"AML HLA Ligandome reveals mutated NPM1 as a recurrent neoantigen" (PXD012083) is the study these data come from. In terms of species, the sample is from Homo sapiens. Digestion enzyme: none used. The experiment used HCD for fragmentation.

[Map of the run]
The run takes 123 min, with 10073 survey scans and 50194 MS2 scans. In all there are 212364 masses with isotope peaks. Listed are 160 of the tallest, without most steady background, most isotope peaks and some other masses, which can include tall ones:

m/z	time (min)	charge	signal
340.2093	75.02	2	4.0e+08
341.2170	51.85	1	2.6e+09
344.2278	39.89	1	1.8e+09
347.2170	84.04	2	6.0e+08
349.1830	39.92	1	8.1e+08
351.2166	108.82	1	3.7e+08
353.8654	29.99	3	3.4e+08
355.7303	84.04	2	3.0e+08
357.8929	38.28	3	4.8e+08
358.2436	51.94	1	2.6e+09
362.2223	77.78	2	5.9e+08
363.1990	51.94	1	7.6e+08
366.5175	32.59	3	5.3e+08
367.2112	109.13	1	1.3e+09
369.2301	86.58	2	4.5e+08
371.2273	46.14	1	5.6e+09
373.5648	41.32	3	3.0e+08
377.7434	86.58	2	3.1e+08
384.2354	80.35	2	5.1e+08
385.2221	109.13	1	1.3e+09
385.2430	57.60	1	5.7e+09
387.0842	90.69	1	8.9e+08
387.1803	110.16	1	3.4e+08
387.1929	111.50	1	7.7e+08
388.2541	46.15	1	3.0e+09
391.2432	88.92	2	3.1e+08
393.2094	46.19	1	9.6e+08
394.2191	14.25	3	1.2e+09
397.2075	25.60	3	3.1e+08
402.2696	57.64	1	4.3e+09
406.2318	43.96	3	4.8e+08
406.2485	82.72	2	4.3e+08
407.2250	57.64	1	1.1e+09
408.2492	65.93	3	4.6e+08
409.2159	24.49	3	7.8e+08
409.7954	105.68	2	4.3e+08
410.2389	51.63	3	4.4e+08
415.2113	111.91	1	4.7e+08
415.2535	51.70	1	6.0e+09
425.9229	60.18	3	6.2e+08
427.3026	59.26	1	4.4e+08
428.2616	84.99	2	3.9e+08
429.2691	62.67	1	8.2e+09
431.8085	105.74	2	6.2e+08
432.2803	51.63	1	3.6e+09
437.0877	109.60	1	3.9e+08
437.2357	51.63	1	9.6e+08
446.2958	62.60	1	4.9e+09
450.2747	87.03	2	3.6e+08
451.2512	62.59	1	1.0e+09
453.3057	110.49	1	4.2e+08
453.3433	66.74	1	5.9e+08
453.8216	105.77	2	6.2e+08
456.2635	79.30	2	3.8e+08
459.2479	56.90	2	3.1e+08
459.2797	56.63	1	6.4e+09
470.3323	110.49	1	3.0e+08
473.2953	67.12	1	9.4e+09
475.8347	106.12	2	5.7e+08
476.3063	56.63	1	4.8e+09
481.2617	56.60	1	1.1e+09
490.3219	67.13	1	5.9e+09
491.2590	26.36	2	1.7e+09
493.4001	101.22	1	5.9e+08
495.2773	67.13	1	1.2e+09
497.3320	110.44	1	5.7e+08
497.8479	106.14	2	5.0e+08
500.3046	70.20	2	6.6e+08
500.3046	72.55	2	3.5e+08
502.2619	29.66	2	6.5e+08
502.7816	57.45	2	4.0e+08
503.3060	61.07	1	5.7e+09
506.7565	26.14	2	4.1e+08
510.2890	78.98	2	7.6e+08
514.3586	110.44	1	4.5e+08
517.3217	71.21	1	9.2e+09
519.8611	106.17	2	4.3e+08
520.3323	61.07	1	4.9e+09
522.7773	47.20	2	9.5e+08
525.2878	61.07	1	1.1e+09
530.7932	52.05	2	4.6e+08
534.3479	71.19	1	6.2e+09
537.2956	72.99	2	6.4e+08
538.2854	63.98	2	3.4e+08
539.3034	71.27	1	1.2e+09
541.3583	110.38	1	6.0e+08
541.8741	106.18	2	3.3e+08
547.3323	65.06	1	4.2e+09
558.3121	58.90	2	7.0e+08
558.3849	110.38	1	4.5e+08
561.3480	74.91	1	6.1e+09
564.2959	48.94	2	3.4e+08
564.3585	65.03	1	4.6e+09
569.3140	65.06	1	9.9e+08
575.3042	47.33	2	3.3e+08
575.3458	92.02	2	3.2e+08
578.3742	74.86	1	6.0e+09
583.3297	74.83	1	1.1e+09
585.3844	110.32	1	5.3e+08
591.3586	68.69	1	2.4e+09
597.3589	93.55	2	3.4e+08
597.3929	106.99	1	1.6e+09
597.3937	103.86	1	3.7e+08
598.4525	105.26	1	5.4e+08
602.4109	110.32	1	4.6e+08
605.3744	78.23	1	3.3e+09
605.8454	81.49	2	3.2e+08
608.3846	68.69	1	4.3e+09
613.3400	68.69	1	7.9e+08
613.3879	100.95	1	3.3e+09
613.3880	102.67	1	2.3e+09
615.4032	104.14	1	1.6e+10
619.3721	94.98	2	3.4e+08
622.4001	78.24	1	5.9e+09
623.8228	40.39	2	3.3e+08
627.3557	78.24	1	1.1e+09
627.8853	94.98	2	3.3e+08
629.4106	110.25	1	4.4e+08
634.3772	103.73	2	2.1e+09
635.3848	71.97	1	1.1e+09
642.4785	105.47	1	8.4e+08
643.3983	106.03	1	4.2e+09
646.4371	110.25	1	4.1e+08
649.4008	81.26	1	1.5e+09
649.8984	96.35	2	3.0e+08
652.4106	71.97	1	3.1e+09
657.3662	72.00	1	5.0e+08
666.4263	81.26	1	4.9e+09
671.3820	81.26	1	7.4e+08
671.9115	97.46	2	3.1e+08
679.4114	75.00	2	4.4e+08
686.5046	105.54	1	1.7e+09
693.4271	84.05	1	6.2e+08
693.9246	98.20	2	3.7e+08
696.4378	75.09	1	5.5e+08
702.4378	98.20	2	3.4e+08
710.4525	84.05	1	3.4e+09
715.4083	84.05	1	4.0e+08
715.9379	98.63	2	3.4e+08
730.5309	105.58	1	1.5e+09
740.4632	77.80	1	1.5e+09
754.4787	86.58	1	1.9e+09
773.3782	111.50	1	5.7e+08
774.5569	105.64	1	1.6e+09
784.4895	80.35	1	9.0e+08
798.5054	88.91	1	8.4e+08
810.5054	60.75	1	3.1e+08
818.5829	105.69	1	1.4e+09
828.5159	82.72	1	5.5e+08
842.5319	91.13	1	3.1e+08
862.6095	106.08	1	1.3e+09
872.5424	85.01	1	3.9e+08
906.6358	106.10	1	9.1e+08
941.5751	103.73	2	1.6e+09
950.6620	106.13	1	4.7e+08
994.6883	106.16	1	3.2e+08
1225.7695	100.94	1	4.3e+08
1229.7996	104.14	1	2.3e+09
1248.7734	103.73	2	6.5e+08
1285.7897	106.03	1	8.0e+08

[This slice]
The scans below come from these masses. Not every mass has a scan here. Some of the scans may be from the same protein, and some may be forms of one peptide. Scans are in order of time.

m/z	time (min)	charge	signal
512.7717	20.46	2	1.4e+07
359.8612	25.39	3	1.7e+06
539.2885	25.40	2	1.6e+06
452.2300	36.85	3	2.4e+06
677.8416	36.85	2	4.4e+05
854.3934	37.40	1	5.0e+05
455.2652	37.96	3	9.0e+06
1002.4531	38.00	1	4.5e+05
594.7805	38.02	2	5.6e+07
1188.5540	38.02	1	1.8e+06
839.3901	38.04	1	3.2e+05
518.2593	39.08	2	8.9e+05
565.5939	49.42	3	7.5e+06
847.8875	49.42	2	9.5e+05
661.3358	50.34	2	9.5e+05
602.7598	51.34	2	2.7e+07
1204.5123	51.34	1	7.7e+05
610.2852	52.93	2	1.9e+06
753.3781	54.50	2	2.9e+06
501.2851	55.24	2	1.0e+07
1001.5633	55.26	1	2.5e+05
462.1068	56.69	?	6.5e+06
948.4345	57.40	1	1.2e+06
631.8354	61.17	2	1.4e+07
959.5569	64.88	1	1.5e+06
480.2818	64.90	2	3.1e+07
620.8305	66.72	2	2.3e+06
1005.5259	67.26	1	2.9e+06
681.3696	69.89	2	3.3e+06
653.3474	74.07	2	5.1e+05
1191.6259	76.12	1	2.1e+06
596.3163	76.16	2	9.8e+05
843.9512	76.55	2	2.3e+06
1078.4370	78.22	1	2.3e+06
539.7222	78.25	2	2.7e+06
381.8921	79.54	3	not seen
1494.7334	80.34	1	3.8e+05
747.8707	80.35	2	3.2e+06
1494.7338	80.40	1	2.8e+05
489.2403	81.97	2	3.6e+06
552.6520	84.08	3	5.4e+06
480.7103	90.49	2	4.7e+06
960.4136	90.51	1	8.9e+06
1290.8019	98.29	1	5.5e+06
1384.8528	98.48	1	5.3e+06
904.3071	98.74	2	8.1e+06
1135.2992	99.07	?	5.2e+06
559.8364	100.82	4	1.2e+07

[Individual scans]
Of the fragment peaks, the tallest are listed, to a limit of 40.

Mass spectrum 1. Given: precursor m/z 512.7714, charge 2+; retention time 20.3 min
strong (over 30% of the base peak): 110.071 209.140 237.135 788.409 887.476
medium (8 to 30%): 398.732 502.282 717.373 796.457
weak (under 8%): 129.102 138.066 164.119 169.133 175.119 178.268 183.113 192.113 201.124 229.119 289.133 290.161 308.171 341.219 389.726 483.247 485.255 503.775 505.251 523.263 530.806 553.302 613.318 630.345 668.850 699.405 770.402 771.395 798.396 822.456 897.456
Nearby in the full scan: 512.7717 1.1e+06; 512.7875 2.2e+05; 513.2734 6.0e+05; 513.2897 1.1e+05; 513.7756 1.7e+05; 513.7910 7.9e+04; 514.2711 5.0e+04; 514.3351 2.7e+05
Peak assignments:
m/z 110.071: imm H
m/z 175.119: y(1)
m/z 209.140: a(2)
m/z 237.135: b(2)
m/z 289.133: y(2)-17
m/z 290.161: b(3)-18
m/z 308.171: b(3)
m/z 485.255: y(4)-17
m/z 502.282: y(4)
m/z 505.251: b(5)-18
m/z 523.263: b(5)
m/z 613.318: y(5)-17
m/z 630.345: y(5)
m/z 717.373: y(6)
m/z 770.402: y(7)-18
m/z 788.409: y(7)
m/z 887.476: y(8)
Interpretation: HVASQPVMR
Conf.: 99%
Source protein: Neutral alpha-glucosidase C (GANC, Q8TET4)

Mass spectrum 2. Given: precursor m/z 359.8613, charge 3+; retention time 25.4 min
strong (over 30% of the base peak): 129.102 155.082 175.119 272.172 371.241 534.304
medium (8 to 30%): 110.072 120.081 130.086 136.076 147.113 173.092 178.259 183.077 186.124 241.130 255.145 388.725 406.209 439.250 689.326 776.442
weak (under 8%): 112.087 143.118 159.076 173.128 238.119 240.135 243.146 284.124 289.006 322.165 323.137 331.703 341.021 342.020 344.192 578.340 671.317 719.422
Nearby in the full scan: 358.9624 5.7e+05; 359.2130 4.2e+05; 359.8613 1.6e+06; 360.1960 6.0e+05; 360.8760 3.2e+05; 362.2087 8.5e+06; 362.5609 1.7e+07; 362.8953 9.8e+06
Peak assignments:
m/z 112.087: imm R-17
m/z 136.076: imm Y
m/z 159.076: internal TG
m/z 173.092: a(2)
m/z 175.119: y(1)
m/z 183.077: b(2)-18
m/z 186.124: y(3)^2
m/z 243.146: internal GGK
m/z 255.145: y(2)-17
m/z 272.172: y(2)
m/z 284.124: b(3)-18
m/z 331.703: y(5)^2
m/z 344.192: internal TGGK
m/z 371.241: y(3)
m/z 388.725: y(7)^2
m/z 406.209: internal GGKY
m/z 439.250: y(8)^2
m/z 534.304: y(4)
m/z 689.326: b(7)-18
m/z 719.422: y(6)
m/z 776.442: y(7)
Interpretation: EATGGKYVPR
Conf.: 99%
Source protein: Tubulin beta chain (TUBB, P07437) (or a close relative)

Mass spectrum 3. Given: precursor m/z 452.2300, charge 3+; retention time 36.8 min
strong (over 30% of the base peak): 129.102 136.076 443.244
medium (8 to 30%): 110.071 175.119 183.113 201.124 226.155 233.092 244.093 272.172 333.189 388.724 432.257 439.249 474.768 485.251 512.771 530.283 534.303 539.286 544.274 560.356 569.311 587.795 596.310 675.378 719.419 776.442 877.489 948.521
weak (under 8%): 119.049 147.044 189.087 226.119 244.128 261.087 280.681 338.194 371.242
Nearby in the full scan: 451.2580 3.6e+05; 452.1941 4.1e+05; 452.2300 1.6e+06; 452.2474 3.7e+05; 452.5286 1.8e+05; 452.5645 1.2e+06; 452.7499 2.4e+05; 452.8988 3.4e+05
Against scan 2, the neutral mass is about 277.11 Da heavier. The peaks in common include that scan's y(1), y(2), y(3), y(4), y(6), y(7), y(7)^2 and y(8)^2.
Peak assignments:
m/z 136.076: imm Y
m/z 175.119: y(1)
m/z 244.093: internal NE
m/z 261.087: b(2)-17
m/z 272.172: y(2)
m/z 371.242: y(3)
m/z 388.724: y(7)^2
m/z 439.249: y(8)^2
m/z 474.768: y(9)^2
m/z 530.283: y(10)-18^2
m/z 534.303: y(4)
m/z 539.286: y(10)^2
m/z 587.795: y(11)-17^2
m/z 596.310: y(11)^2
m/z 719.419: y(6)
m/z 776.442: y(7)
m/z 877.489: y(8)
m/z 948.521: y(9)
Interpretation: YNEATGGKYVPR
Conf.: 99%
Source protein: Tubulin beta chain (TUBB, P07437) (or a close relative)

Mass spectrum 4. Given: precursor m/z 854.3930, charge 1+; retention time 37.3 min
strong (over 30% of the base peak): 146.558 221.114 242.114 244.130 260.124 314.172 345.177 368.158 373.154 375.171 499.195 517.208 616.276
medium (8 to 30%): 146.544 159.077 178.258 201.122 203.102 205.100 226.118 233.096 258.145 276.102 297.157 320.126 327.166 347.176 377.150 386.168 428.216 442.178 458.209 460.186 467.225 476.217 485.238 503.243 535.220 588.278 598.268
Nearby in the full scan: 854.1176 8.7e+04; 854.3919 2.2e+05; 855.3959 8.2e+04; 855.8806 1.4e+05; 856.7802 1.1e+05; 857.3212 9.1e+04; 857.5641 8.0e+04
Peak assignments:
m/z 159.077: b(2)
m/z 203.102: y(2)-18
m/z 221.114: y(2)
m/z 226.118: internal SGV-18
m/z 244.130: internal SGV
m/z 258.145: internal GVT
m/z 260.124: b(3)
m/z 276.102: internal MSG
m/z 320.126: internal TMS
m/z 345.177: internal SGVT
m/z 373.154: b(4)-18
m/z 375.171: internal MSGV
m/z 377.150: internal TMSG
m/z 460.186: b(5)-18
m/z 517.208: b(6)-18
m/z 535.220: b(6)
m/z 616.276: b(7)-18
Interpretation: SATMSGVTT
Conf.: 90%
Source protein: Tubulin beta chain (TUBB, P07437) (or a close relative)

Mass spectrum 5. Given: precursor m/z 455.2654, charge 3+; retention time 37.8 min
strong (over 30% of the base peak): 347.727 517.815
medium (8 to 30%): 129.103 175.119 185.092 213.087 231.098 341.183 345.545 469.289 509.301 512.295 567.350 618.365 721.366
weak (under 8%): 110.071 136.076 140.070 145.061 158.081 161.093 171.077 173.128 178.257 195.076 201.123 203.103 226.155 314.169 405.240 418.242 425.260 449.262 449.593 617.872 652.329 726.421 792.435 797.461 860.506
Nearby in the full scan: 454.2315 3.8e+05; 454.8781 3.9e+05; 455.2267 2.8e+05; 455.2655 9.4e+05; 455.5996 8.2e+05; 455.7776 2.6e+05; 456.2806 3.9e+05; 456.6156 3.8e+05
Peak assignments:
m/z 110.071: imm H
m/z 173.128: internal TV-28
m/z 175.119: y(1)
m/z 201.123: internal TV
m/z 203.103: a(2)
m/z 213.087: b(2)-18
m/z 226.155: internal PK
m/z 231.098: b(2)
m/z 341.183: internal PKD
m/z 345.545: y(8)^3
m/z 347.727: y(5)^2
m/z 405.240: y(6)^2
m/z 425.260: y(3)
m/z 449.262: precursor-18^3
m/z 449.593: precursor-17^3
m/z 469.289: y(7)^2
m/z 509.301: y(8)-17^2
m/z 517.815: y(8)^2
m/z 567.350: y(9)^2
m/z 617.872: y(10)^2
m/z 652.329: b(6)-18
Interpretation: ETVPKDLRHLR
Conf.: 99%
Source protein: Transcription elongation factor SPT4 (SUPT4H1, P63272)

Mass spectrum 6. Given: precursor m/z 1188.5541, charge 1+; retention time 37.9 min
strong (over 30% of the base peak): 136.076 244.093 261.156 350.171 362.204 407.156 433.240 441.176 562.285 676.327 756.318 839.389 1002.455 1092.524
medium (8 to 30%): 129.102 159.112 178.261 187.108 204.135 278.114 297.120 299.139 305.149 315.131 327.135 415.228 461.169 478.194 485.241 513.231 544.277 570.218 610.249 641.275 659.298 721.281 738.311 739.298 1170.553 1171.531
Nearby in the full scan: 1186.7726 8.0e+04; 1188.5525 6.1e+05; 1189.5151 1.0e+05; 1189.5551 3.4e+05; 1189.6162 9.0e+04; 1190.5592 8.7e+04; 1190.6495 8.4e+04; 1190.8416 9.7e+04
Peak assignments:
m/z 129.102: y(1)-18
m/z 136.076: imm Y
m/z 159.112: a(2)
m/z 187.108: b(2)
m/z 204.135: y(2)
m/z 244.093: internal NE
m/z 261.156: y(3)
m/z 278.114: internal YN
m/z 297.120: internal NEA-18
m/z 299.139: internal YY-28
m/z 315.131: internal NEA
m/z 327.135: internal YY
m/z 350.171: b(3)
m/z 362.204: y(4)
m/z 407.156: internal YNE
m/z 415.228: y(5)-18
m/z 433.240: y(5)
m/z 441.176: internal YYN
m/z 478.194: internal YNEA
m/z 485.241: a(4)
m/z 513.231: b(4)
m/z 544.277: y(6)-18
m/z 562.285: y(6)
m/z 570.218: internal YYNE
m/z 610.249: b(5)-17
m/z 659.298: y(7)-17
m/z 676.327: y(7)
m/z 738.311: b(6)-18
m/z 739.298: b(6)-17
m/z 756.318: b(6)
m/z 839.389: y(8)
m/z 1002.455: y(9)
m/z 1170.553: precursor-18
m/z 1171.531: precursor-17
Interpretation: SVYYNEATGGK
Conf.: 99%
Source protein: Tubulin beta chain (TUBB, P07437)

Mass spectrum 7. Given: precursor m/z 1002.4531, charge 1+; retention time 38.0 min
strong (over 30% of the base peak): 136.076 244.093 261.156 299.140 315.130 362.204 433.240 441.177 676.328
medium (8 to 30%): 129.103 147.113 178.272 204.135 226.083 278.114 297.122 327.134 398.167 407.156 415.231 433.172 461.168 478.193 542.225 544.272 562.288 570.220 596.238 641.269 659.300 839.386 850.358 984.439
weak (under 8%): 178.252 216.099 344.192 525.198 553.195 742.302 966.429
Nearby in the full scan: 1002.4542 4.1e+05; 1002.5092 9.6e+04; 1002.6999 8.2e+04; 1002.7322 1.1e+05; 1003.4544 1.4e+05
Against scan 6, this peptide measures about 186.10 Da lighter. The peaks in common include that scan's y(2), y(3), y(4), y(5), y(6), y(7) and y(8). Moved by the same mass: scan 6's b(4) to 327.134 (b(2) here), b(6) to 570.220 (b(4) here).
Peak assignments:
m/z 129.103: y(1)-18
m/z 136.076: imm Y
m/z 147.113: y(1)
m/z 204.135: y(2)
m/z 216.099: internal TGG
m/z 226.083: internal NE-18
m/z 244.093: internal NE
m/z 261.156: y(3)
m/z 278.114: internal YN
m/z 297.122: internal NEA-18
m/z 299.140: a(2)
m/z 315.130: internal NEA
m/z 327.134: b(2)
m/z 344.192: y(4)-18
m/z 362.204: y(4)
m/z 407.156: internal YNE
m/z 415.231: y(5)-18
m/z 433.240: y(5)
m/z 441.177: b(3)
m/z 478.193: internal YNEA
m/z 542.225: a(4)
m/z 544.272: y(6)-18
m/z 553.195: b(4)-17
m/z 562.288: y(6)
m/z 570.220: b(4)
m/z 659.300: y(7)-17
m/z 676.328: y(7)
m/z 742.302: b(6)
m/z 839.386: y(8)
m/z 984.439: precursor-18
Interpretation: YYNEATGGK
Conf.: 99%
Source protein: Tubulin beta chain (TUBB, P07437) (or a close relative)

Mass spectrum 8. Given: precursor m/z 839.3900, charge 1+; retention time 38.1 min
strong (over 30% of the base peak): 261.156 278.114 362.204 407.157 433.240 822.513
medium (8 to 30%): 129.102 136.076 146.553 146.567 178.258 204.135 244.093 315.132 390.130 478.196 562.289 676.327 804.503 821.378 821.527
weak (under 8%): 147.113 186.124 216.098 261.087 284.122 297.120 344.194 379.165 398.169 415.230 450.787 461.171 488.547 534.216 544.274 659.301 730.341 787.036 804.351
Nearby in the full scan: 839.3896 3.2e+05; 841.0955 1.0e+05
Relative to scan 7, the neutral mass is about 163.06 Da lighter. Recurring here: that scan's y(1), y(2), y(3), y(4), y(5), y(6) and y(7). Shifted by that mass: scan 7's b(3) to 278.114 (b(2) here), b(4) to 407.157 (b(3) here).
Peak assignments:
m/z 129.102: y(1)-18
m/z 136.076: imm Y
m/z 147.113: y(1)
m/z 186.124: y(2)-18
m/z 204.135: y(2)
m/z 216.098: internal TGG
m/z 244.093: internal NE
m/z 261.156: y(3)
m/z 278.114: b(2)
m/z 297.120: internal NEA-18
m/z 315.132: internal NEA
m/z 344.194: y(4)-18
m/z 362.204: y(4)
m/z 379.165: a(3)
m/z 407.157: b(3)
m/z 415.230: y(5)-18
m/z 433.240: y(5)
m/z 461.171: b(4)-17
m/z 478.196: b(4)
m/z 544.274: y(6)-18
m/z 562.289: y(6)
m/z 659.301: y(7)-17
m/z 676.327: y(7)
m/z 821.378: precursor-18
Interpretation: YNEATGGK
Conf.: 99%
Source protein: Tubulin beta chain (TUBB, P07437) (or a close relative)

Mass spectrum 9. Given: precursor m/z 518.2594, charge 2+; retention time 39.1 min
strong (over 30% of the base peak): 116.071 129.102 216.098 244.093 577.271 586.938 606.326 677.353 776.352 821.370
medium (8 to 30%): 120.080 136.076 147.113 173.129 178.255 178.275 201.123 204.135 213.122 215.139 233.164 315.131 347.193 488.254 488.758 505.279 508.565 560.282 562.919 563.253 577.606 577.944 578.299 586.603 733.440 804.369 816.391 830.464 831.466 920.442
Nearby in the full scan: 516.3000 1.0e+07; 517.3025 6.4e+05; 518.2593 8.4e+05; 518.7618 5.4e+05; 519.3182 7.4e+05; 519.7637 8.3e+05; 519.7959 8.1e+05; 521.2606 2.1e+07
Peak assignments:
m/z 116.071: y(1)
m/z 136.076: imm Y
m/z 215.139: y(2)
m/z 216.098: a(2)
m/z 244.093: b(2)
m/z 315.131: b(3)
m/z 821.370: b(8)
m/z 920.442: b(9)
Interpretation: NEATGGKYVP
Conf.: 90%
Source protein: Tubulin beta chain (TUBB, P07437) (or a close relative)

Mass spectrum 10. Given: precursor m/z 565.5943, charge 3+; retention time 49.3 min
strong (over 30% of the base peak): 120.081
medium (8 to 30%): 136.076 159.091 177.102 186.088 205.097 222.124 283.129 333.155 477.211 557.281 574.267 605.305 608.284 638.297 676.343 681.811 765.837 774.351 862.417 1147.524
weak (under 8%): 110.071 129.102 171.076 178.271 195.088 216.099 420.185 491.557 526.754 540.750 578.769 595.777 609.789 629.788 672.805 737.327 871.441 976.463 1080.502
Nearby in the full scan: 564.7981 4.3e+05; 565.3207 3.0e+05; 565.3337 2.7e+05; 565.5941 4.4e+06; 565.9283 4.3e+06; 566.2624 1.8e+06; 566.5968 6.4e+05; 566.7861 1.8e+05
Peak assignments:
m/z 110.071: imm H
m/z 120.081: imm F
m/z 136.076: imm Y
m/z 159.091: imm W
m/z 177.102: a(2)
m/z 186.088: internal GQ
m/z 195.088: internal GH
m/z 205.097: b(2)
m/z 216.099: internal QS
m/z 283.129: y(2)
m/z 333.155: b(3)
m/z 420.185: b(4)
m/z 477.211: b(5)
m/z 574.267: y(10)^2
m/z 605.305: y(5)
m/z 609.789: b(12)^2
m/z 629.788: b(13)-17^2
m/z 638.297: b(13)^2
m/z 672.805: y(13)-18^2
m/z 676.343: y(6)
m/z 681.811: y(13)^2
m/z 737.327: y(14)-17^2
m/z 765.837: y(15)-17^2
m/z 774.351: y(15)^2
m/z 862.417: y(7)
m/z 976.463: y(8)
m/z 1147.524: y(10)
Interpretation: FGQSGAGNNWAKGHYT
Conf.: 99%
Source protein: Tubulin beta chain (TUBB, P07437) (or a close relative)

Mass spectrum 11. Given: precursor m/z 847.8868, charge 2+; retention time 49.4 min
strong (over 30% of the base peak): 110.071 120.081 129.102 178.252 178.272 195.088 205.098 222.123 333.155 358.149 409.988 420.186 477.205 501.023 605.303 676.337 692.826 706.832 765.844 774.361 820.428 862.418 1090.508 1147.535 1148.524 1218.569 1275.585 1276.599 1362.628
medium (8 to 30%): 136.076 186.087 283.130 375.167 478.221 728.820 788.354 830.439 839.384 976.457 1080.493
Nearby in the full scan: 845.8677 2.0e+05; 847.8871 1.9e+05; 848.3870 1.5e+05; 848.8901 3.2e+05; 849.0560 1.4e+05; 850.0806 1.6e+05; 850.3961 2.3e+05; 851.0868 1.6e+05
Same neutral mass as scan 10, at another charge and at about the same time. Shared peaks include scan 10's b(5), y(2), y(5), y(6), y(7), y(8), y(10) and y(15)^2.
Peak assignments:
m/z 110.071: imm H
m/z 120.081: imm F
m/z 136.076: imm Y
m/z 186.087: internal GQ
m/z 195.088: internal GH
m/z 205.098: b(2)
m/z 283.130: y(2)
m/z 333.155: b(3)
m/z 358.149: internal GHY
m/z 420.186: b(4)
m/z 477.205: b(5)
m/z 605.303: y(5)
m/z 676.337: y(6)
m/z 706.832: b(14)^2
m/z 765.844: y(15)-17^2
m/z 774.361: y(15)^2
m/z 788.354: b(15)^2
m/z 839.384: precursor-17^2
m/z 862.418: y(7)
m/z 976.457: y(8)
m/z 1090.508: y(9)
m/z 1147.535: y(10)
m/z 1218.569: b(12)
m/z 1275.585: b(13)
m/z 1276.599: b(13) M+1
m/z 1362.628: y(13)
Interpretation: FGQSGAGNNWAKGHYT
Conf.: 99%
Source protein: Tubulin beta chain (TUBB, P07437) (or a close relative)

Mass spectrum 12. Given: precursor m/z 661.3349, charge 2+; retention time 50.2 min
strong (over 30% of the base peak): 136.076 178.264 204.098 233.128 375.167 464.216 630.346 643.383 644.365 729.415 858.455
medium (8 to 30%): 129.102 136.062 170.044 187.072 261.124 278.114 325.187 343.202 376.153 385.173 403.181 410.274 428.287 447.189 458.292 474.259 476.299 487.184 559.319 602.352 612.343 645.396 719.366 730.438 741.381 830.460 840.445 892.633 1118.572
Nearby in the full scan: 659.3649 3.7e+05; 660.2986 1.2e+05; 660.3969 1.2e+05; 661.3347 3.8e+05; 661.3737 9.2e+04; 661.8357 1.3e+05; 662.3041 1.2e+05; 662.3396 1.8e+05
Peak assignments:
m/z 136.076: imm Y
m/z 187.072: y(2)-17
m/z 204.098: y(2)
m/z 375.167: internal PYN
m/z 403.181: internal VSDT
m/z 447.189: y(4)-17
m/z 464.216: y(4)
m/z 602.352: a(6)
m/z 630.346: b(6)
m/z 729.415: b(7)
m/z 830.460: a(8)
m/z 840.445: b(8)-18
m/z 858.455: b(8)
m/z 1118.572: b(10)
Interpretation: KVSDTVVEPYNA
Conf.: 90%
Source protein: Tubulin beta chain (TUBB, P07437) (or a close relative)

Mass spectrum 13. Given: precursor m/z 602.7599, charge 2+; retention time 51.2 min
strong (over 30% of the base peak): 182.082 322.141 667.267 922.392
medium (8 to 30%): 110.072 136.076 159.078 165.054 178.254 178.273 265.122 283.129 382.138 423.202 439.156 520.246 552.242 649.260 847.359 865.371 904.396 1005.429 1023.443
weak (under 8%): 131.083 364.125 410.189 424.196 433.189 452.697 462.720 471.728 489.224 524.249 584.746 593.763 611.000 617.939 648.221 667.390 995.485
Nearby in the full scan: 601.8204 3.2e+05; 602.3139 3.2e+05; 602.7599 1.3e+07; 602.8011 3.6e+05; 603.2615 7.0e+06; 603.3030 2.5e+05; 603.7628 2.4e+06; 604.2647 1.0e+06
Peak assignments:
m/z 110.072: imm H
m/z 131.083: internal TG-28
m/z 136.076: imm Y
m/z 159.078: internal TG
m/z 182.082: y(1)
m/z 265.122: y(2)-18
m/z 283.129: y(2)
m/z 322.141: y(3)-18
m/z 364.125: b(3)-18
m/z 382.138: b(3)
m/z 423.202: internal HGID
m/z 433.189: b(8)^2
m/z 439.156: b(4)
m/z 452.697: b(9)-18^2
m/z 520.246: y(5)-18
m/z 524.249: a(5)
m/z 552.242: b(5)
m/z 649.260: b(6)-18
m/z 667.267: b(6)
m/z 847.359: b(8)-18
m/z 865.371: b(8)
m/z 922.392: b(9)
m/z 1005.429: b(10)-18
m/z 1023.443: b(10)
Interpretation: DEHGIDPTGTY
Conf.: 99%
Source protein: Tubulin beta chain (TUBB, P07437) (or a close relative)

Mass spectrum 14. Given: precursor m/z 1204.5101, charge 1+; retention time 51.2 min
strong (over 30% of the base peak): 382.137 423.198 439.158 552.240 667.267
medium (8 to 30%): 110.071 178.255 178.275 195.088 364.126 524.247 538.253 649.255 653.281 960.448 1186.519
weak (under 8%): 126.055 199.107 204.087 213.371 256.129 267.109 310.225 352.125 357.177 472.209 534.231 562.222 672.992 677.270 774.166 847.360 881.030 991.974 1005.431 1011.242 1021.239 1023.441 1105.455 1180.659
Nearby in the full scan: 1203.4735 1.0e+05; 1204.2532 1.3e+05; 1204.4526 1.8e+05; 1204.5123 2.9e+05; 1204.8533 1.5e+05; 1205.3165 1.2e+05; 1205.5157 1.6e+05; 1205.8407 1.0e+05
Same neutral mass as scan 13, at another charge and at about the same time. Recurring here: scan 13's b(3), b(4), b(5), b(6) and b(10).
Peak assignments:
m/z 110.071: imm H
m/z 195.088: internal HG
m/z 199.107: internal PT
m/z 256.129: internal PTG
m/z 267.109: internal EH
m/z 357.177: internal PTGT
m/z 382.137: b(3)
m/z 423.198: internal HGID
m/z 439.158: b(4)
m/z 524.247: a(5)
m/z 534.231: b(5)-18
m/z 538.253: y(5)
m/z 552.240: b(5)
m/z 649.255: b(6)-18
m/z 653.281: y(6)
m/z 667.267: b(6)
m/z 847.360: b(8)-18
m/z 960.448: y(9)
m/z 1005.431: b(10)-18
m/z 1023.441: b(10)
Interpretation: DEHGIDPTGTY
Conf.: 99%
Source protein: Tubulin beta chain (TUBB, P07437) (or a close relative)

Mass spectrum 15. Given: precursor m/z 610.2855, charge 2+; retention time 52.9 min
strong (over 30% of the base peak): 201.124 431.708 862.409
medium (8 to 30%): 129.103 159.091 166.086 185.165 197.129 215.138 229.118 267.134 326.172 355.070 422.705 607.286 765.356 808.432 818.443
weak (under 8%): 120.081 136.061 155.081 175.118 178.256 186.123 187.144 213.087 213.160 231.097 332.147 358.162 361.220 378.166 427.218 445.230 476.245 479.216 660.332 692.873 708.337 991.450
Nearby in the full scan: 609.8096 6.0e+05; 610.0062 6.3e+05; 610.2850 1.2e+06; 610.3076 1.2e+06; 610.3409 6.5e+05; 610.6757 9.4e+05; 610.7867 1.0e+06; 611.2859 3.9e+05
Peak assignments:
m/z 155.081: internal PG
m/z 175.118: y(1)
m/z 201.124: a(2)
m/z 229.118: b(2)
m/z 358.162: b(3)
m/z 361.220: y(3)
m/z 422.705: y(8)-18^2
m/z 431.708: y(8)^2
m/z 476.245: y(4)
m/z 607.286: y(5)
m/z 708.337: y(6)
m/z 765.356: y(7)
m/z 862.409: y(8)
m/z 991.450: y(9)
Interpretation: DLEPGTMDSVR
Conf.: 99%
Source protein: Tubulin beta chain (TUBB, P07437) (or a close relative)

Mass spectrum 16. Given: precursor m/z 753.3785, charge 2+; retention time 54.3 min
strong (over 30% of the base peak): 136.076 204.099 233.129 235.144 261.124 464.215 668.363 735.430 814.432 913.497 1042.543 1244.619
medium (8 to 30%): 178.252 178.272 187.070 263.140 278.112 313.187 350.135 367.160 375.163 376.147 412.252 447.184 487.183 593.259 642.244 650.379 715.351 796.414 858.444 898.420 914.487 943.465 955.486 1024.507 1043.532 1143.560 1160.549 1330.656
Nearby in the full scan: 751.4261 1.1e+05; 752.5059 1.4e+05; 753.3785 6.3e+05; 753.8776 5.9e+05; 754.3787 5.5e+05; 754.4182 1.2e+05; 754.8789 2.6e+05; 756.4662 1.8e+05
Relative to scan 12, the neutral mass is about 184.09 Da heavier. The peaks in common include scan 12's y(2) and y(4). Shifted by that mass: scan 12's b(6) to 814.432 (b(8) here), b(7) to 913.497 (b(9) here), b(8) to 1042.543 (b(10) here).
Peak assignments:
m/z 136.076: imm Y
m/z 187.070: y(2)-17
m/z 204.099: y(2)
m/z 233.129: internal PY-28
m/z 261.124: internal PY
m/z 278.112: internal YN
m/z 313.187: b(3)
m/z 350.135: y(3)-17
m/z 367.160: y(3)
m/z 375.163: internal PYN
m/z 412.252: b(4)
m/z 447.184: y(4)-17
m/z 464.215: y(4)
m/z 593.259: y(5)
m/z 715.351: b(7)
m/z 796.414: b(8)-18
m/z 814.432: b(8)
m/z 913.497: b(9)
m/z 1042.543: b(10)
Interpretation: SPKVSDTVVEPYNA
Conf.: 99%
Source protein: Tubulin beta chain (TUBB, P07437) (or a close relative)

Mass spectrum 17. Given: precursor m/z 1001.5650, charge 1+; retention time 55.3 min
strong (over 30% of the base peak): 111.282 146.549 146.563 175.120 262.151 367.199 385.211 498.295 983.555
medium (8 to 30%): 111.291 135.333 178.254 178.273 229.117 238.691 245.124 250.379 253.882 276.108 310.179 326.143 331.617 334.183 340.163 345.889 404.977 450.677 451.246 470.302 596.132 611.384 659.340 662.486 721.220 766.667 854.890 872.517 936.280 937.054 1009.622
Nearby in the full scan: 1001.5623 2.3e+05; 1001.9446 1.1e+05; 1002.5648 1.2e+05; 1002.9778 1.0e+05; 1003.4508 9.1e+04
Peak assignments:
m/z 175.120: y(1)
m/z 229.117: b(2)
m/z 262.151: y(2)
m/z 367.199: b(4)-18
m/z 385.211: b(4)
m/z 470.302: a(5)
m/z 498.295: b(5)
m/z 611.384: b(6)
m/z 872.517: y(8)
m/z 983.555: precursor-18
Interpretation: EVVGIIESR
Conf.: 99%
Source protein: Nuclear pore complex protein Nup160 (NUP160, Q12769)

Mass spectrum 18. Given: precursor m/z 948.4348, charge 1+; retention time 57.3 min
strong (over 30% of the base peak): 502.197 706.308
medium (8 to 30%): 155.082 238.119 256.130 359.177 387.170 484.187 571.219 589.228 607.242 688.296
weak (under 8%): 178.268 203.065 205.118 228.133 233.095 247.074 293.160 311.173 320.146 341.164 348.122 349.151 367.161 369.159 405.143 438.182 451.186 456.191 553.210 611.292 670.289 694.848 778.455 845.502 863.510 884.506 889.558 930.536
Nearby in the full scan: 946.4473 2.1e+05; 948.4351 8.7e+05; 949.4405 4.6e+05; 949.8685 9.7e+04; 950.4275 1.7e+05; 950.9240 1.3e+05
Peak assignments:
m/z 205.118: y(2)
m/z 238.119: internal PGT-18
m/z 256.130: internal PGT
m/z 320.146: y(3)
m/z 348.122: internal TMD
m/z 387.170: internal PGTM
m/z 405.143: internal GTMD
m/z 451.186: y(4)
m/z 502.197: internal PGTMD
m/z 589.228: internal PGTMDS
m/z 611.292: b(6)-18
m/z 688.296: y(7)-18
m/z 706.308: y(7)
Interpretation: LEPGTMDSV
Conf.: 99%
Source protein: Tubulin beta chain (TUBB, P07437) (or a close relative)

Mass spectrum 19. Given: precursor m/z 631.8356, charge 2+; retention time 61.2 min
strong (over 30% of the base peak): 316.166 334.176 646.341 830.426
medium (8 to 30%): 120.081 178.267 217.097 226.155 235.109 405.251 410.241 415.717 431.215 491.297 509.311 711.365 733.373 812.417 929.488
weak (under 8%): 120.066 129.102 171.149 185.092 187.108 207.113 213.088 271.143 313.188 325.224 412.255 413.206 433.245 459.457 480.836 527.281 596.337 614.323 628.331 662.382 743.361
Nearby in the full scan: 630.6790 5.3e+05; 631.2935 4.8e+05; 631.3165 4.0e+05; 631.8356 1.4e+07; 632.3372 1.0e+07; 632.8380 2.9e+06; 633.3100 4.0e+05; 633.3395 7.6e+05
Peak assignments:
m/z 120.066: y(1)
m/z 120.081: imm F
m/z 185.092: internal PS
m/z 187.108: internal SV
m/z 207.113: a(2)
m/z 217.097: b(2)-18
m/z 226.155: internal PK
m/z 235.109: b(2)
m/z 313.188: internal SPK
m/z 316.166: b(3)-18
m/z 325.224: internal PKV
m/z 334.176: b(3)
m/z 405.251: a(4)
m/z 410.241: internal PSPK
m/z 412.255: internal SPKV
m/z 415.717: y(8)^2
m/z 433.245: b(4)
m/z 509.311: internal PSPKV
m/z 527.281: internal PKVSD
m/z 596.337: internal PSPKVS
m/z 628.331: y(6)-18
m/z 646.341: y(6)
m/z 733.373: y(7)
m/z 812.417: y(8)-18
m/z 830.426: y(8)
m/z 929.488: y(9)
Interpretation: FSVVPSPKVSDT
Conf.: 99%
Source protein: Tubulin beta chain (TUBB, P07437) (or a close relative)

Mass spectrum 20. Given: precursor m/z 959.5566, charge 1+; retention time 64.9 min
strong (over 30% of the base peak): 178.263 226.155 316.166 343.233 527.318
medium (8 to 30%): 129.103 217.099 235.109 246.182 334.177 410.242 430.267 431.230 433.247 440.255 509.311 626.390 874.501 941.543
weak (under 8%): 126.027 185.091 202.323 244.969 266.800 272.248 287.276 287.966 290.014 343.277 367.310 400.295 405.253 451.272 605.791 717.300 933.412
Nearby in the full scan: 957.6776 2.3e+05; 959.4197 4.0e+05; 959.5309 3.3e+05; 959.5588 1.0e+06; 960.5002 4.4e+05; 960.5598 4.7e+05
Compared with scan 19, the neutral mass is about 303.11 Da lighter. Recurring here: that scan's b(2), b(3) and b(4). Shifted by that mass: scan 19's y(6) to 343.233 (y(3) here), y(7) to 430.267 (y(4) here), y(8) to 527.318 (y(5) here), y(9) to 626.390 (y(6) here).
Peak assignments:
m/z 185.091: internal PS
m/z 226.155: internal PK
m/z 235.109: b(2)
m/z 246.182: y(2)
m/z 334.177: b(3)
m/z 343.233: y(3)
m/z 405.253: a(4)
m/z 410.242: internal PSPK
m/z 430.267: y(4)
m/z 433.247: b(4)
m/z 509.311: y(5)-18
m/z 527.318: y(5)
m/z 626.390: y(6)
m/z 941.543: precursor-18
Interpretation: FSVVPSPKV
Conf.: 99%
Source protein: Tubulin beta chain (TUBB, P07437) (or a close relative)

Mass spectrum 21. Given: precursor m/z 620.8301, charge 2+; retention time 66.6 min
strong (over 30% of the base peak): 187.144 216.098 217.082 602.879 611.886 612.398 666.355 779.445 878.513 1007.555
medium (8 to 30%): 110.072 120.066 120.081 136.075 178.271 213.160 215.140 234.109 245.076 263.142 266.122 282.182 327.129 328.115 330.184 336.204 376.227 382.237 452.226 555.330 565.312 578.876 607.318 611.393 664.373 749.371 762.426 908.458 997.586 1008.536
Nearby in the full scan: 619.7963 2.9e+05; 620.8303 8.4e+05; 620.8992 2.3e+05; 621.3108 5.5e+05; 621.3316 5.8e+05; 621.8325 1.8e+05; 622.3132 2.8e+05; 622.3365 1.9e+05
Peak assignments:
m/z 110.072: imm H
m/z 120.066: y(1)
m/z 187.144: a(2)
m/z 213.160: internal LV
m/z 215.140: b(2)
m/z 216.098: y(2)-18
m/z 217.082: y(2)-17
m/z 234.109: y(2)
m/z 452.226: internal SVHQ
m/z 666.355: b(6)
m/z 779.445: b(7)
m/z 878.513: b(8)
m/z 1007.555: b(9)
Interpretation: TLSVHQLVENT
Conf.: 95%
Source protein: Tubulin beta chain (TUBB, P07437) (or a close relative)

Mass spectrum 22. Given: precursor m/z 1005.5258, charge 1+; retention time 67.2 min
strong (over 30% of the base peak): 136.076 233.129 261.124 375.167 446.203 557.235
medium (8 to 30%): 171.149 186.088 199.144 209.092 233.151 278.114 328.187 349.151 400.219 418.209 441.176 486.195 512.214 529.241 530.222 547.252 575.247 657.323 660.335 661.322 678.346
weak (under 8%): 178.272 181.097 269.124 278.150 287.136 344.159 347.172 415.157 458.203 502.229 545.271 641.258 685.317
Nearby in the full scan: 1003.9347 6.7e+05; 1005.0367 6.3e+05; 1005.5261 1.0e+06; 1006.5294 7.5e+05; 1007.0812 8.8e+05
Peak assignments:
m/z 136.076: imm Y
m/z 171.149: a(2)
m/z 199.144: b(2)
m/z 233.151: y(2)
m/z 269.124: internal NAT-18
m/z 287.136: internal NAT
m/z 328.187: b(3)
m/z 349.151: internal YNA
m/z 375.167: internal PYN
m/z 400.219: y(4)-18
m/z 446.203: internal PYNA
m/z 547.252: internal PYNAT
m/z 660.335: y(6)-18
m/z 661.322: y(6)-17
m/z 678.346: y(6)
m/z 685.317: b(6)-17
Interpretation: VVEPYNATL
Conf.: 90%
Source protein: Tubulin beta chain (TUBB, P07437) (or a close relative)

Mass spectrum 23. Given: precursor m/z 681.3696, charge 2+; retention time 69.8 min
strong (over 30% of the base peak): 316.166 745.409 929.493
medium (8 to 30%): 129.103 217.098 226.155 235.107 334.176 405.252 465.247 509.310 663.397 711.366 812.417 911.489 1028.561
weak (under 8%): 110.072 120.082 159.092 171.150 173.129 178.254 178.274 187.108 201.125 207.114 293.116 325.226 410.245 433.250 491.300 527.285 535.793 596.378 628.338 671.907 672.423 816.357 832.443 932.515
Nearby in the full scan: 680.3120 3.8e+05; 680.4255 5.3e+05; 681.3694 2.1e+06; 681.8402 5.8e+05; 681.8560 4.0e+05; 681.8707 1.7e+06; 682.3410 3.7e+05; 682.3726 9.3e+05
Against scan 19, this peptide measures about 99.07 Da heavier. Shared peaks include scan 19's b(2), b(3) and b(4). Moved by the same mass, divided by the ion's charge: scan 19's y(6) to 745.409 (y(7) here), y(7) to 832.443 (y(8) here), y(8) to 929.493 (y(9) here), y(8)^2 to 465.247 (y(9)^2 here).
Peak assignments:
m/z 120.082: imm F
m/z 187.108: internal SV
m/z 201.125: y(2)-18
m/z 207.114: a(2)
m/z 217.098: b(2)-18
m/z 226.155: internal PK
m/z 235.107: b(2)
m/z 316.166: b(3)-18
m/z 325.226: internal PKV
m/z 334.176: b(3)
m/z 405.252: a(4)
m/z 433.250: b(4)
m/z 465.247: y(9)^2
m/z 509.310: internal PSPKV
m/z 527.285: internal PKVSD
m/z 745.409: y(7)
m/z 832.443: y(8)
m/z 911.489: y(9)-18
m/z 929.493: y(9)
m/z 1028.561: b(10)
Interpretation: FSVVPSPKVSDTV
Conf.: 99%
Source protein: Tubulin beta chain (TUBB, P07437) (or a close relative)

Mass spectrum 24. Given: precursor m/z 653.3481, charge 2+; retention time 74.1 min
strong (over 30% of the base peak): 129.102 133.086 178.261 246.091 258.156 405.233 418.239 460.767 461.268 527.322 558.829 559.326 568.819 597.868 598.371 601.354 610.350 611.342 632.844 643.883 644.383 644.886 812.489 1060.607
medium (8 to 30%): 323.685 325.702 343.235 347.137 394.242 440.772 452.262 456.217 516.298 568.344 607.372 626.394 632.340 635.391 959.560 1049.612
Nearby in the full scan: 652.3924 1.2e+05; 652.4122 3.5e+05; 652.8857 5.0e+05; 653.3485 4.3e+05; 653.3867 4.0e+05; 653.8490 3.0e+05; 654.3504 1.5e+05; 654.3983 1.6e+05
Against scan 20, this peptide measures about 346.13 Da heavier. Recurring here: that scan's y(3), y(5) and y(6).
Peak assignments:
m/z 246.091: b(2)
m/z 343.235: y(3)
m/z 347.137: b(3)
m/z 527.322: y(5)
m/z 626.394: y(6)
m/z 812.489: y(8)
m/z 959.560: y(9)
m/z 1060.607: y(10)
Interpretation: MNTFSVVPSPKV
Conf.: 99%
Source protein: Tubulin beta chain (TUBB, P07437) (or a close relative)

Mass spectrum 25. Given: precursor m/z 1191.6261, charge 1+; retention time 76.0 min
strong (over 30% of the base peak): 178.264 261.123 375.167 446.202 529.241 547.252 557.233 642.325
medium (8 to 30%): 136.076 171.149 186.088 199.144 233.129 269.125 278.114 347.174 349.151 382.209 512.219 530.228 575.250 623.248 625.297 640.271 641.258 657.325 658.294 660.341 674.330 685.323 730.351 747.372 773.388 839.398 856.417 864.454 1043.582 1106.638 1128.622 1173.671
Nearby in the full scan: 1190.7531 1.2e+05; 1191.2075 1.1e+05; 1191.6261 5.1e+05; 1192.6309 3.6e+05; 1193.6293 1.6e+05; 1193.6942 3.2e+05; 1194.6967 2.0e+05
Peak assignments:
m/z 136.076: imm Y
m/z 171.149: a(2)
m/z 199.144: b(2)
m/z 685.323: b(6)-17
m/z 773.388: b(7)
m/z 856.417: b(8)-18
m/z 864.454: y(8)
Interpretation: VVEPYNATLSV
Conf.: 90%
Source protein: Tubulin beta chain (TUBB, P07437) (or a close relative)

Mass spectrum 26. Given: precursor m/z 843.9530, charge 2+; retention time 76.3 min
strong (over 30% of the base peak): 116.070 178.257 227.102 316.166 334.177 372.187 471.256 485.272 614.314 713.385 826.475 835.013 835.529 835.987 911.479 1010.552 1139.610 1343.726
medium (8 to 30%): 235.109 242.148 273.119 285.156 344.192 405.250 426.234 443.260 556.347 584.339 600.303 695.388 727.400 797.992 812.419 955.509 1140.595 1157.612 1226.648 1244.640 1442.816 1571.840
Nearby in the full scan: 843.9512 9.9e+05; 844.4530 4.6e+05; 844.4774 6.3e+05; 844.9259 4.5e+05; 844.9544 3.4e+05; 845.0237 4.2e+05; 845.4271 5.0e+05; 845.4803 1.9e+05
Relative to scan 23, this peptide measures about 325.17 Da heavier. The peaks in common include scan 23's b(2) and b(3). Moved by the same mass: scan 23's y(8) to 1157.612 (y(11) here).
Peak assignments:
m/z 116.070: y(1)
m/z 227.102: y(2)-18
m/z 235.109: b(2)
m/z 316.166: b(3)-18
m/z 334.177: b(3)
m/z 614.314: b(12)-17^2
m/z 713.385: b(14)-17^2
m/z 955.509: y(9)-18
m/z 1139.610: y(11)-18
m/z 1140.595: y(11)-17
m/z 1157.612: y(11)
m/z 1226.648: b(12)-18
m/z 1343.726: b(13)
m/z 1571.840: b(15)
Interpretation: FSVVPSPKVSDTVVEP
Conf.: 90%
Source protein: Tubulin beta chain (TUBB, P07437) (or a close relative)

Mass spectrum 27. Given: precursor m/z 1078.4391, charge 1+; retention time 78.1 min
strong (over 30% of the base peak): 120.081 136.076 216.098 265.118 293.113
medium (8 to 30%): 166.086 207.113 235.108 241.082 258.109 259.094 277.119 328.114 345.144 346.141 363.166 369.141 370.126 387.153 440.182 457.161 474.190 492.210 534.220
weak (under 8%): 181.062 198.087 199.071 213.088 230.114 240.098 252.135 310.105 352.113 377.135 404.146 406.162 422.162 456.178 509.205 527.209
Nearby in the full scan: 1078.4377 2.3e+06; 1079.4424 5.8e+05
Peak assignments:
m/z 120.081: imm F
m/z 136.076: imm Y
m/z 166.086: y(1)
m/z 198.087: internal SQ-18
m/z 207.113: internal FS-28
m/z 216.098: internal SQ
m/z 230.114: internal QE-28
m/z 235.108: internal FS
m/z 240.098: internal QE-18
m/z 241.082: internal EE-18
m/z 258.109: internal QE
m/z 259.094: internal EE
m/z 265.118: a(2)
m/z 277.119: y(2)-18
m/z 293.113: b(2)
m/z 363.166: internal FSQ
m/z 369.141: internal QEE-18
m/z 387.153: internal QEE
m/z 406.162: y(3)-18
m/z 440.182: b(3)
m/z 492.210: internal EFSQ
m/z 509.205: b(4)-18
m/z 527.209: b(4)
m/z 534.220: y(4)-18
Interpretation: YEFSQEEF
Conf.: 90%
Source protein: Nuclear pore complex protein Nup160 (NUP160, Q12769)

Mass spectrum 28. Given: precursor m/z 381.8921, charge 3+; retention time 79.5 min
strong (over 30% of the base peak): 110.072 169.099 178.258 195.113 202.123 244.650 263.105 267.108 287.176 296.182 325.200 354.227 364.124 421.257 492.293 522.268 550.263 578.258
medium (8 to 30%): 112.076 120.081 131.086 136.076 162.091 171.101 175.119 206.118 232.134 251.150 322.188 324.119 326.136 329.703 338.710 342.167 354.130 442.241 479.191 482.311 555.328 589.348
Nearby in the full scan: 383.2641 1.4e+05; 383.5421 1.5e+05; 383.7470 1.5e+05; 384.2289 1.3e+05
Peak assignments:
m/z 120.081: imm F
m/z 175.119: y(1)
m/z 322.188: y(2)
m/z 421.257: y(3)
m/z 442.241: b(4)
m/z 492.293: y(4)
m/z 555.328: b(5)
m/z 589.348: y(5)
Interpretation: DGIRLPAVFR
Conf.: 90%
Source protein: RalA-binding protein 1 (RALBP1, Q15311)

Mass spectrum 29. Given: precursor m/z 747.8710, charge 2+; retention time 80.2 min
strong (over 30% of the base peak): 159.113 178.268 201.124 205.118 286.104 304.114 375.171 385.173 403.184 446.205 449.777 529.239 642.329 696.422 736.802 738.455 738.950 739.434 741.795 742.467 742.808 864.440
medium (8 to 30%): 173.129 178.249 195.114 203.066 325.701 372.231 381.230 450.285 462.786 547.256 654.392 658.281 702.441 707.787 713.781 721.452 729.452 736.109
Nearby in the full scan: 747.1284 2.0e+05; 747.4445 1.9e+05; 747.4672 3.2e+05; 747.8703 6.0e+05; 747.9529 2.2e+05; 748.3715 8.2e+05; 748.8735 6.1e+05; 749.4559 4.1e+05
Peak assignments:
m/z 203.066: b(2)
m/z 205.118: y(2)
m/z 286.104: b(3)-18
m/z 304.114: b(3)
m/z 385.173: b(4)-18
m/z 403.184: b(4)
m/z 446.205: internal PYNA
m/z 547.256: internal PYNAT
m/z 864.440: y(8)
Interpretation: SDTVVEPYNATLSV
Conf.: 90%
Source protein: Tubulin beta chain (TUBB, P07437) (or a close relative)

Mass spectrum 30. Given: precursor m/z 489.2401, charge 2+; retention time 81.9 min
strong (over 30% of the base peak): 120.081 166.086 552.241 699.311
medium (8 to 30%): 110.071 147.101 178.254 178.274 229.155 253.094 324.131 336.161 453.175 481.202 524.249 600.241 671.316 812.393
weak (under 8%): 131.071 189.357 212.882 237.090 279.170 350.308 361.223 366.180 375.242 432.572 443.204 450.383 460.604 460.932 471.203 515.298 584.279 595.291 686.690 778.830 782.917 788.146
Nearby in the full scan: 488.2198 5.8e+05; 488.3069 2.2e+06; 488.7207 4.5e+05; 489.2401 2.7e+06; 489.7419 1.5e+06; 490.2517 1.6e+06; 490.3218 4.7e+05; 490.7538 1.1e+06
Peak assignments:
m/z 110.071: imm H
m/z 120.081: imm F
m/z 166.086: y(1)
m/z 253.094: internal HD
m/z 279.170: y(2)
m/z 324.131: internal HDA
m/z 366.180: b(3)
m/z 453.175: internal EHDA
m/z 481.202: b(4)
m/z 524.249: a(5)
m/z 552.241: b(5)
m/z 671.316: a(6)
m/z 699.311: b(6)
m/z 812.393: b(7)
Interpretation: VEHDAFIF
Conf.: 98%
Source protein: Nuclear pore complex protein Nup160 (NUP160, Q12769)

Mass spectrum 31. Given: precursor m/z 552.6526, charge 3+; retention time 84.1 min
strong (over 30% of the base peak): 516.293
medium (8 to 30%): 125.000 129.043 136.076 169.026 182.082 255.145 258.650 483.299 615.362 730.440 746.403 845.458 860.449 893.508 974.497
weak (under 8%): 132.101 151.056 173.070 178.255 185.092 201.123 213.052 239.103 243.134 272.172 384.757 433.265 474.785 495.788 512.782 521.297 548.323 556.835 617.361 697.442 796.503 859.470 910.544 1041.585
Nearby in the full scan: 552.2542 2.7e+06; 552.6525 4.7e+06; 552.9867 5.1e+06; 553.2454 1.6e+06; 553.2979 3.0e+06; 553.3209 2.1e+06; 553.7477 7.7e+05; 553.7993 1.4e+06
Peak assignments:
m/z 201.123: a(2)
m/z 255.145: y(2)-17
m/z 258.650: y(4)^2
m/z 272.172: y(2)
m/z 512.782: b(9)-17^2
m/z 516.293: y(4)
m/z 521.297: b(9)^2
m/z 615.362: y(5)
m/z 697.442: b(6)
m/z 746.403: y(6)
m/z 796.503: b(7)
m/z 860.449: y(7)
m/z 910.544: b(8)
m/z 1041.585: b(9)
Interpretation: DLRKLAVNMVPFPR
Conf.: 90%
Source protein: Tubulin beta chain (TUBB, P07437) (or a close relative)

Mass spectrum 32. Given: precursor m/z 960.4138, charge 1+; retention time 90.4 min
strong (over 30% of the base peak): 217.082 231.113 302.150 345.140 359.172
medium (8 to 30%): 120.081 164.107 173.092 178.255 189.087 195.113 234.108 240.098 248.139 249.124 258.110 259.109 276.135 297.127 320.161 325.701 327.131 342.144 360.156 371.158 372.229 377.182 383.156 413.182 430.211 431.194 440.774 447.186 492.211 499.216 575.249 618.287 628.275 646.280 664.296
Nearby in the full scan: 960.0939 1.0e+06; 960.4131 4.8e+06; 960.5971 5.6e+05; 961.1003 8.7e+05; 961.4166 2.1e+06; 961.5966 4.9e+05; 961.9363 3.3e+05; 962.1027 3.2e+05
Peak assignments:
m/z 120.081: imm F
m/z 189.087: a(2)
m/z 217.082: b(2)
m/z 297.127: y(2)
m/z 302.150: internal FTA-18
m/z 320.161: internal FTA
m/z 345.140: b(3)
m/z 359.172: internal QFT-18
m/z 377.182: internal QFT
m/z 492.211: b(4)
m/z 575.249: b(5)-18
m/z 646.280: b(6)-18
m/z 664.296: b(6)
Interpretation: SEQFTAMF
Conf.: 95%
Source protein: Tubulin beta chain (TUBB, P07437) (or a close relative)

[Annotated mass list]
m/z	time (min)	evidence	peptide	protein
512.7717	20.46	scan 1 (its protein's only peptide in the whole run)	HVASQPVMR	GANC (rests on one peptide)
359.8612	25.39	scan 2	EATGGKYVPR	TUBB (or a close relative)
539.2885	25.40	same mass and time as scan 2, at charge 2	EATGGKYVPR	TUBB (or a close relative)
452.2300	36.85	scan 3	YNEATGGKYVPR	TUBB (or a close relative)
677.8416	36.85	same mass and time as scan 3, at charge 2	YNEATGGKYVPR	TUBB (or a close relative)
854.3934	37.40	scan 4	SATMSGVTT	TUBB (or a close relative)
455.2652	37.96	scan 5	ETVPKDLRHLR	SUPT4H1
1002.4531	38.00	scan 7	YYNEATGGK	TUBB (or a close relative)
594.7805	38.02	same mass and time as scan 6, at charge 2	SVYYNEATGGK	TUBB
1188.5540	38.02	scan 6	SVYYNEATGGK	TUBB
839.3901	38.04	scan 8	YNEATGGK	TUBB (or a close relative)
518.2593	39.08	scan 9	NEATGGKYVP	TUBB (or a close relative)
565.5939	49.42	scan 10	FGQSGAGNNWAKGHYT	TUBB (or a close relative)
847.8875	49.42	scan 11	FGQSGAGNNWAKGHYT	TUBB (or a close relative)
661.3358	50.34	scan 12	KVSDTVVEPYNA	TUBB (or a close relative)
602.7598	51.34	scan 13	DEHGIDPTGTY	TUBB (or a close relative)
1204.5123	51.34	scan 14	DEHGIDPTGTY	TUBB (or a close relative)
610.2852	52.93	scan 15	DLEPGTMDSVR	TUBB (or a close relative)
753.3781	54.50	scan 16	SPKVSDTVVEPYNA	TUBB (or a close relative)
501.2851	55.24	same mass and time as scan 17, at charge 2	EVVGIIESR	NUP160
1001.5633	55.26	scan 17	EVVGIIESR	NUP160
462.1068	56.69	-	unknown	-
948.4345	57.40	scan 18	LEPGTMDSV	TUBB (or a close relative)
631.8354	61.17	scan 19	FSVVPSPKVSDT	TUBB (or a close relative)
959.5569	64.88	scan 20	FSVVPSPKV	TUBB (or a close relative)
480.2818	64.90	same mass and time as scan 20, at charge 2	FSVVPSPKV	TUBB (or a close relative)
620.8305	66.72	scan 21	TLSVHQLVENT	TUBB (or a close relative)
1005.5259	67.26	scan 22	VVEPYNATL	TUBB (or a close relative)
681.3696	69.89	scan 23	FSVVPSPKVSDTV	TUBB (or a close relative)
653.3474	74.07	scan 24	MNTFSVVPSPKV	TUBB (or a close relative)
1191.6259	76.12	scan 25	VVEPYNATLSV	TUBB (or a close relative)
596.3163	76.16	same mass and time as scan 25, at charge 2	VVEPYNATLSV	TUBB (or a close relative)
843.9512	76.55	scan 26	FSVVPSPKVSDTVVEP	TUBB (or a close relative)
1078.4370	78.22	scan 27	YEFSQEEF	NUP160
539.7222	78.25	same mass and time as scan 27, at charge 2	YEFSQEEF	NUP160
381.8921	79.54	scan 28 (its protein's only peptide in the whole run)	DGIRLPAVFR	RALBP1 (rests on one peptide)
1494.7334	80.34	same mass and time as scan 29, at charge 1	SDTVVEPYNATLSV	TUBB (or a close relative)
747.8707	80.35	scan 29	SDTVVEPYNATLSV	TUBB (or a close relative)
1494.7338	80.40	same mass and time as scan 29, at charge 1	SDTVVEPYNATLSV	TUBB (or a close relative)
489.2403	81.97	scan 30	VEHDAFIF	NUP160
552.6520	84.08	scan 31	DLRKLAVNMVPFPR	TUBB (or a close relative)
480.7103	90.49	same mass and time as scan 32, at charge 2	SEQFTAMF	TUBB (or a close relative)
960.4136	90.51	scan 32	SEQFTAMF	TUBB (or a close relative)
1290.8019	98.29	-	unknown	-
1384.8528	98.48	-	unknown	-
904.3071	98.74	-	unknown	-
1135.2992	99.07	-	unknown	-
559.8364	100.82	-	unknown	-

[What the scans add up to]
- Scans 2, 3, 4, 6, 7, 8, 9, 10, 11, 12, 13, 14, 15, 16, 18, 19, 20, 21, 22, 23, 24, 25, 26, 29, 31 and 32: 24 peptides of Tubulin beta chain (TUBB, P07437). These scans cover residues 26-36, 48-62, 67-77, 92-107, 164-196, 230-238, 249-262 and 382-389 of its 444 residues. 23 of the peptides could also come from a close relative.
- Scans 17, 27 and 30: 3 peptides of Nuclear pore complex protein Nup160 (NUP160, Q12769). These scans cover residues 293-300, 513-520 and 1061-1069 of its 1436 residues.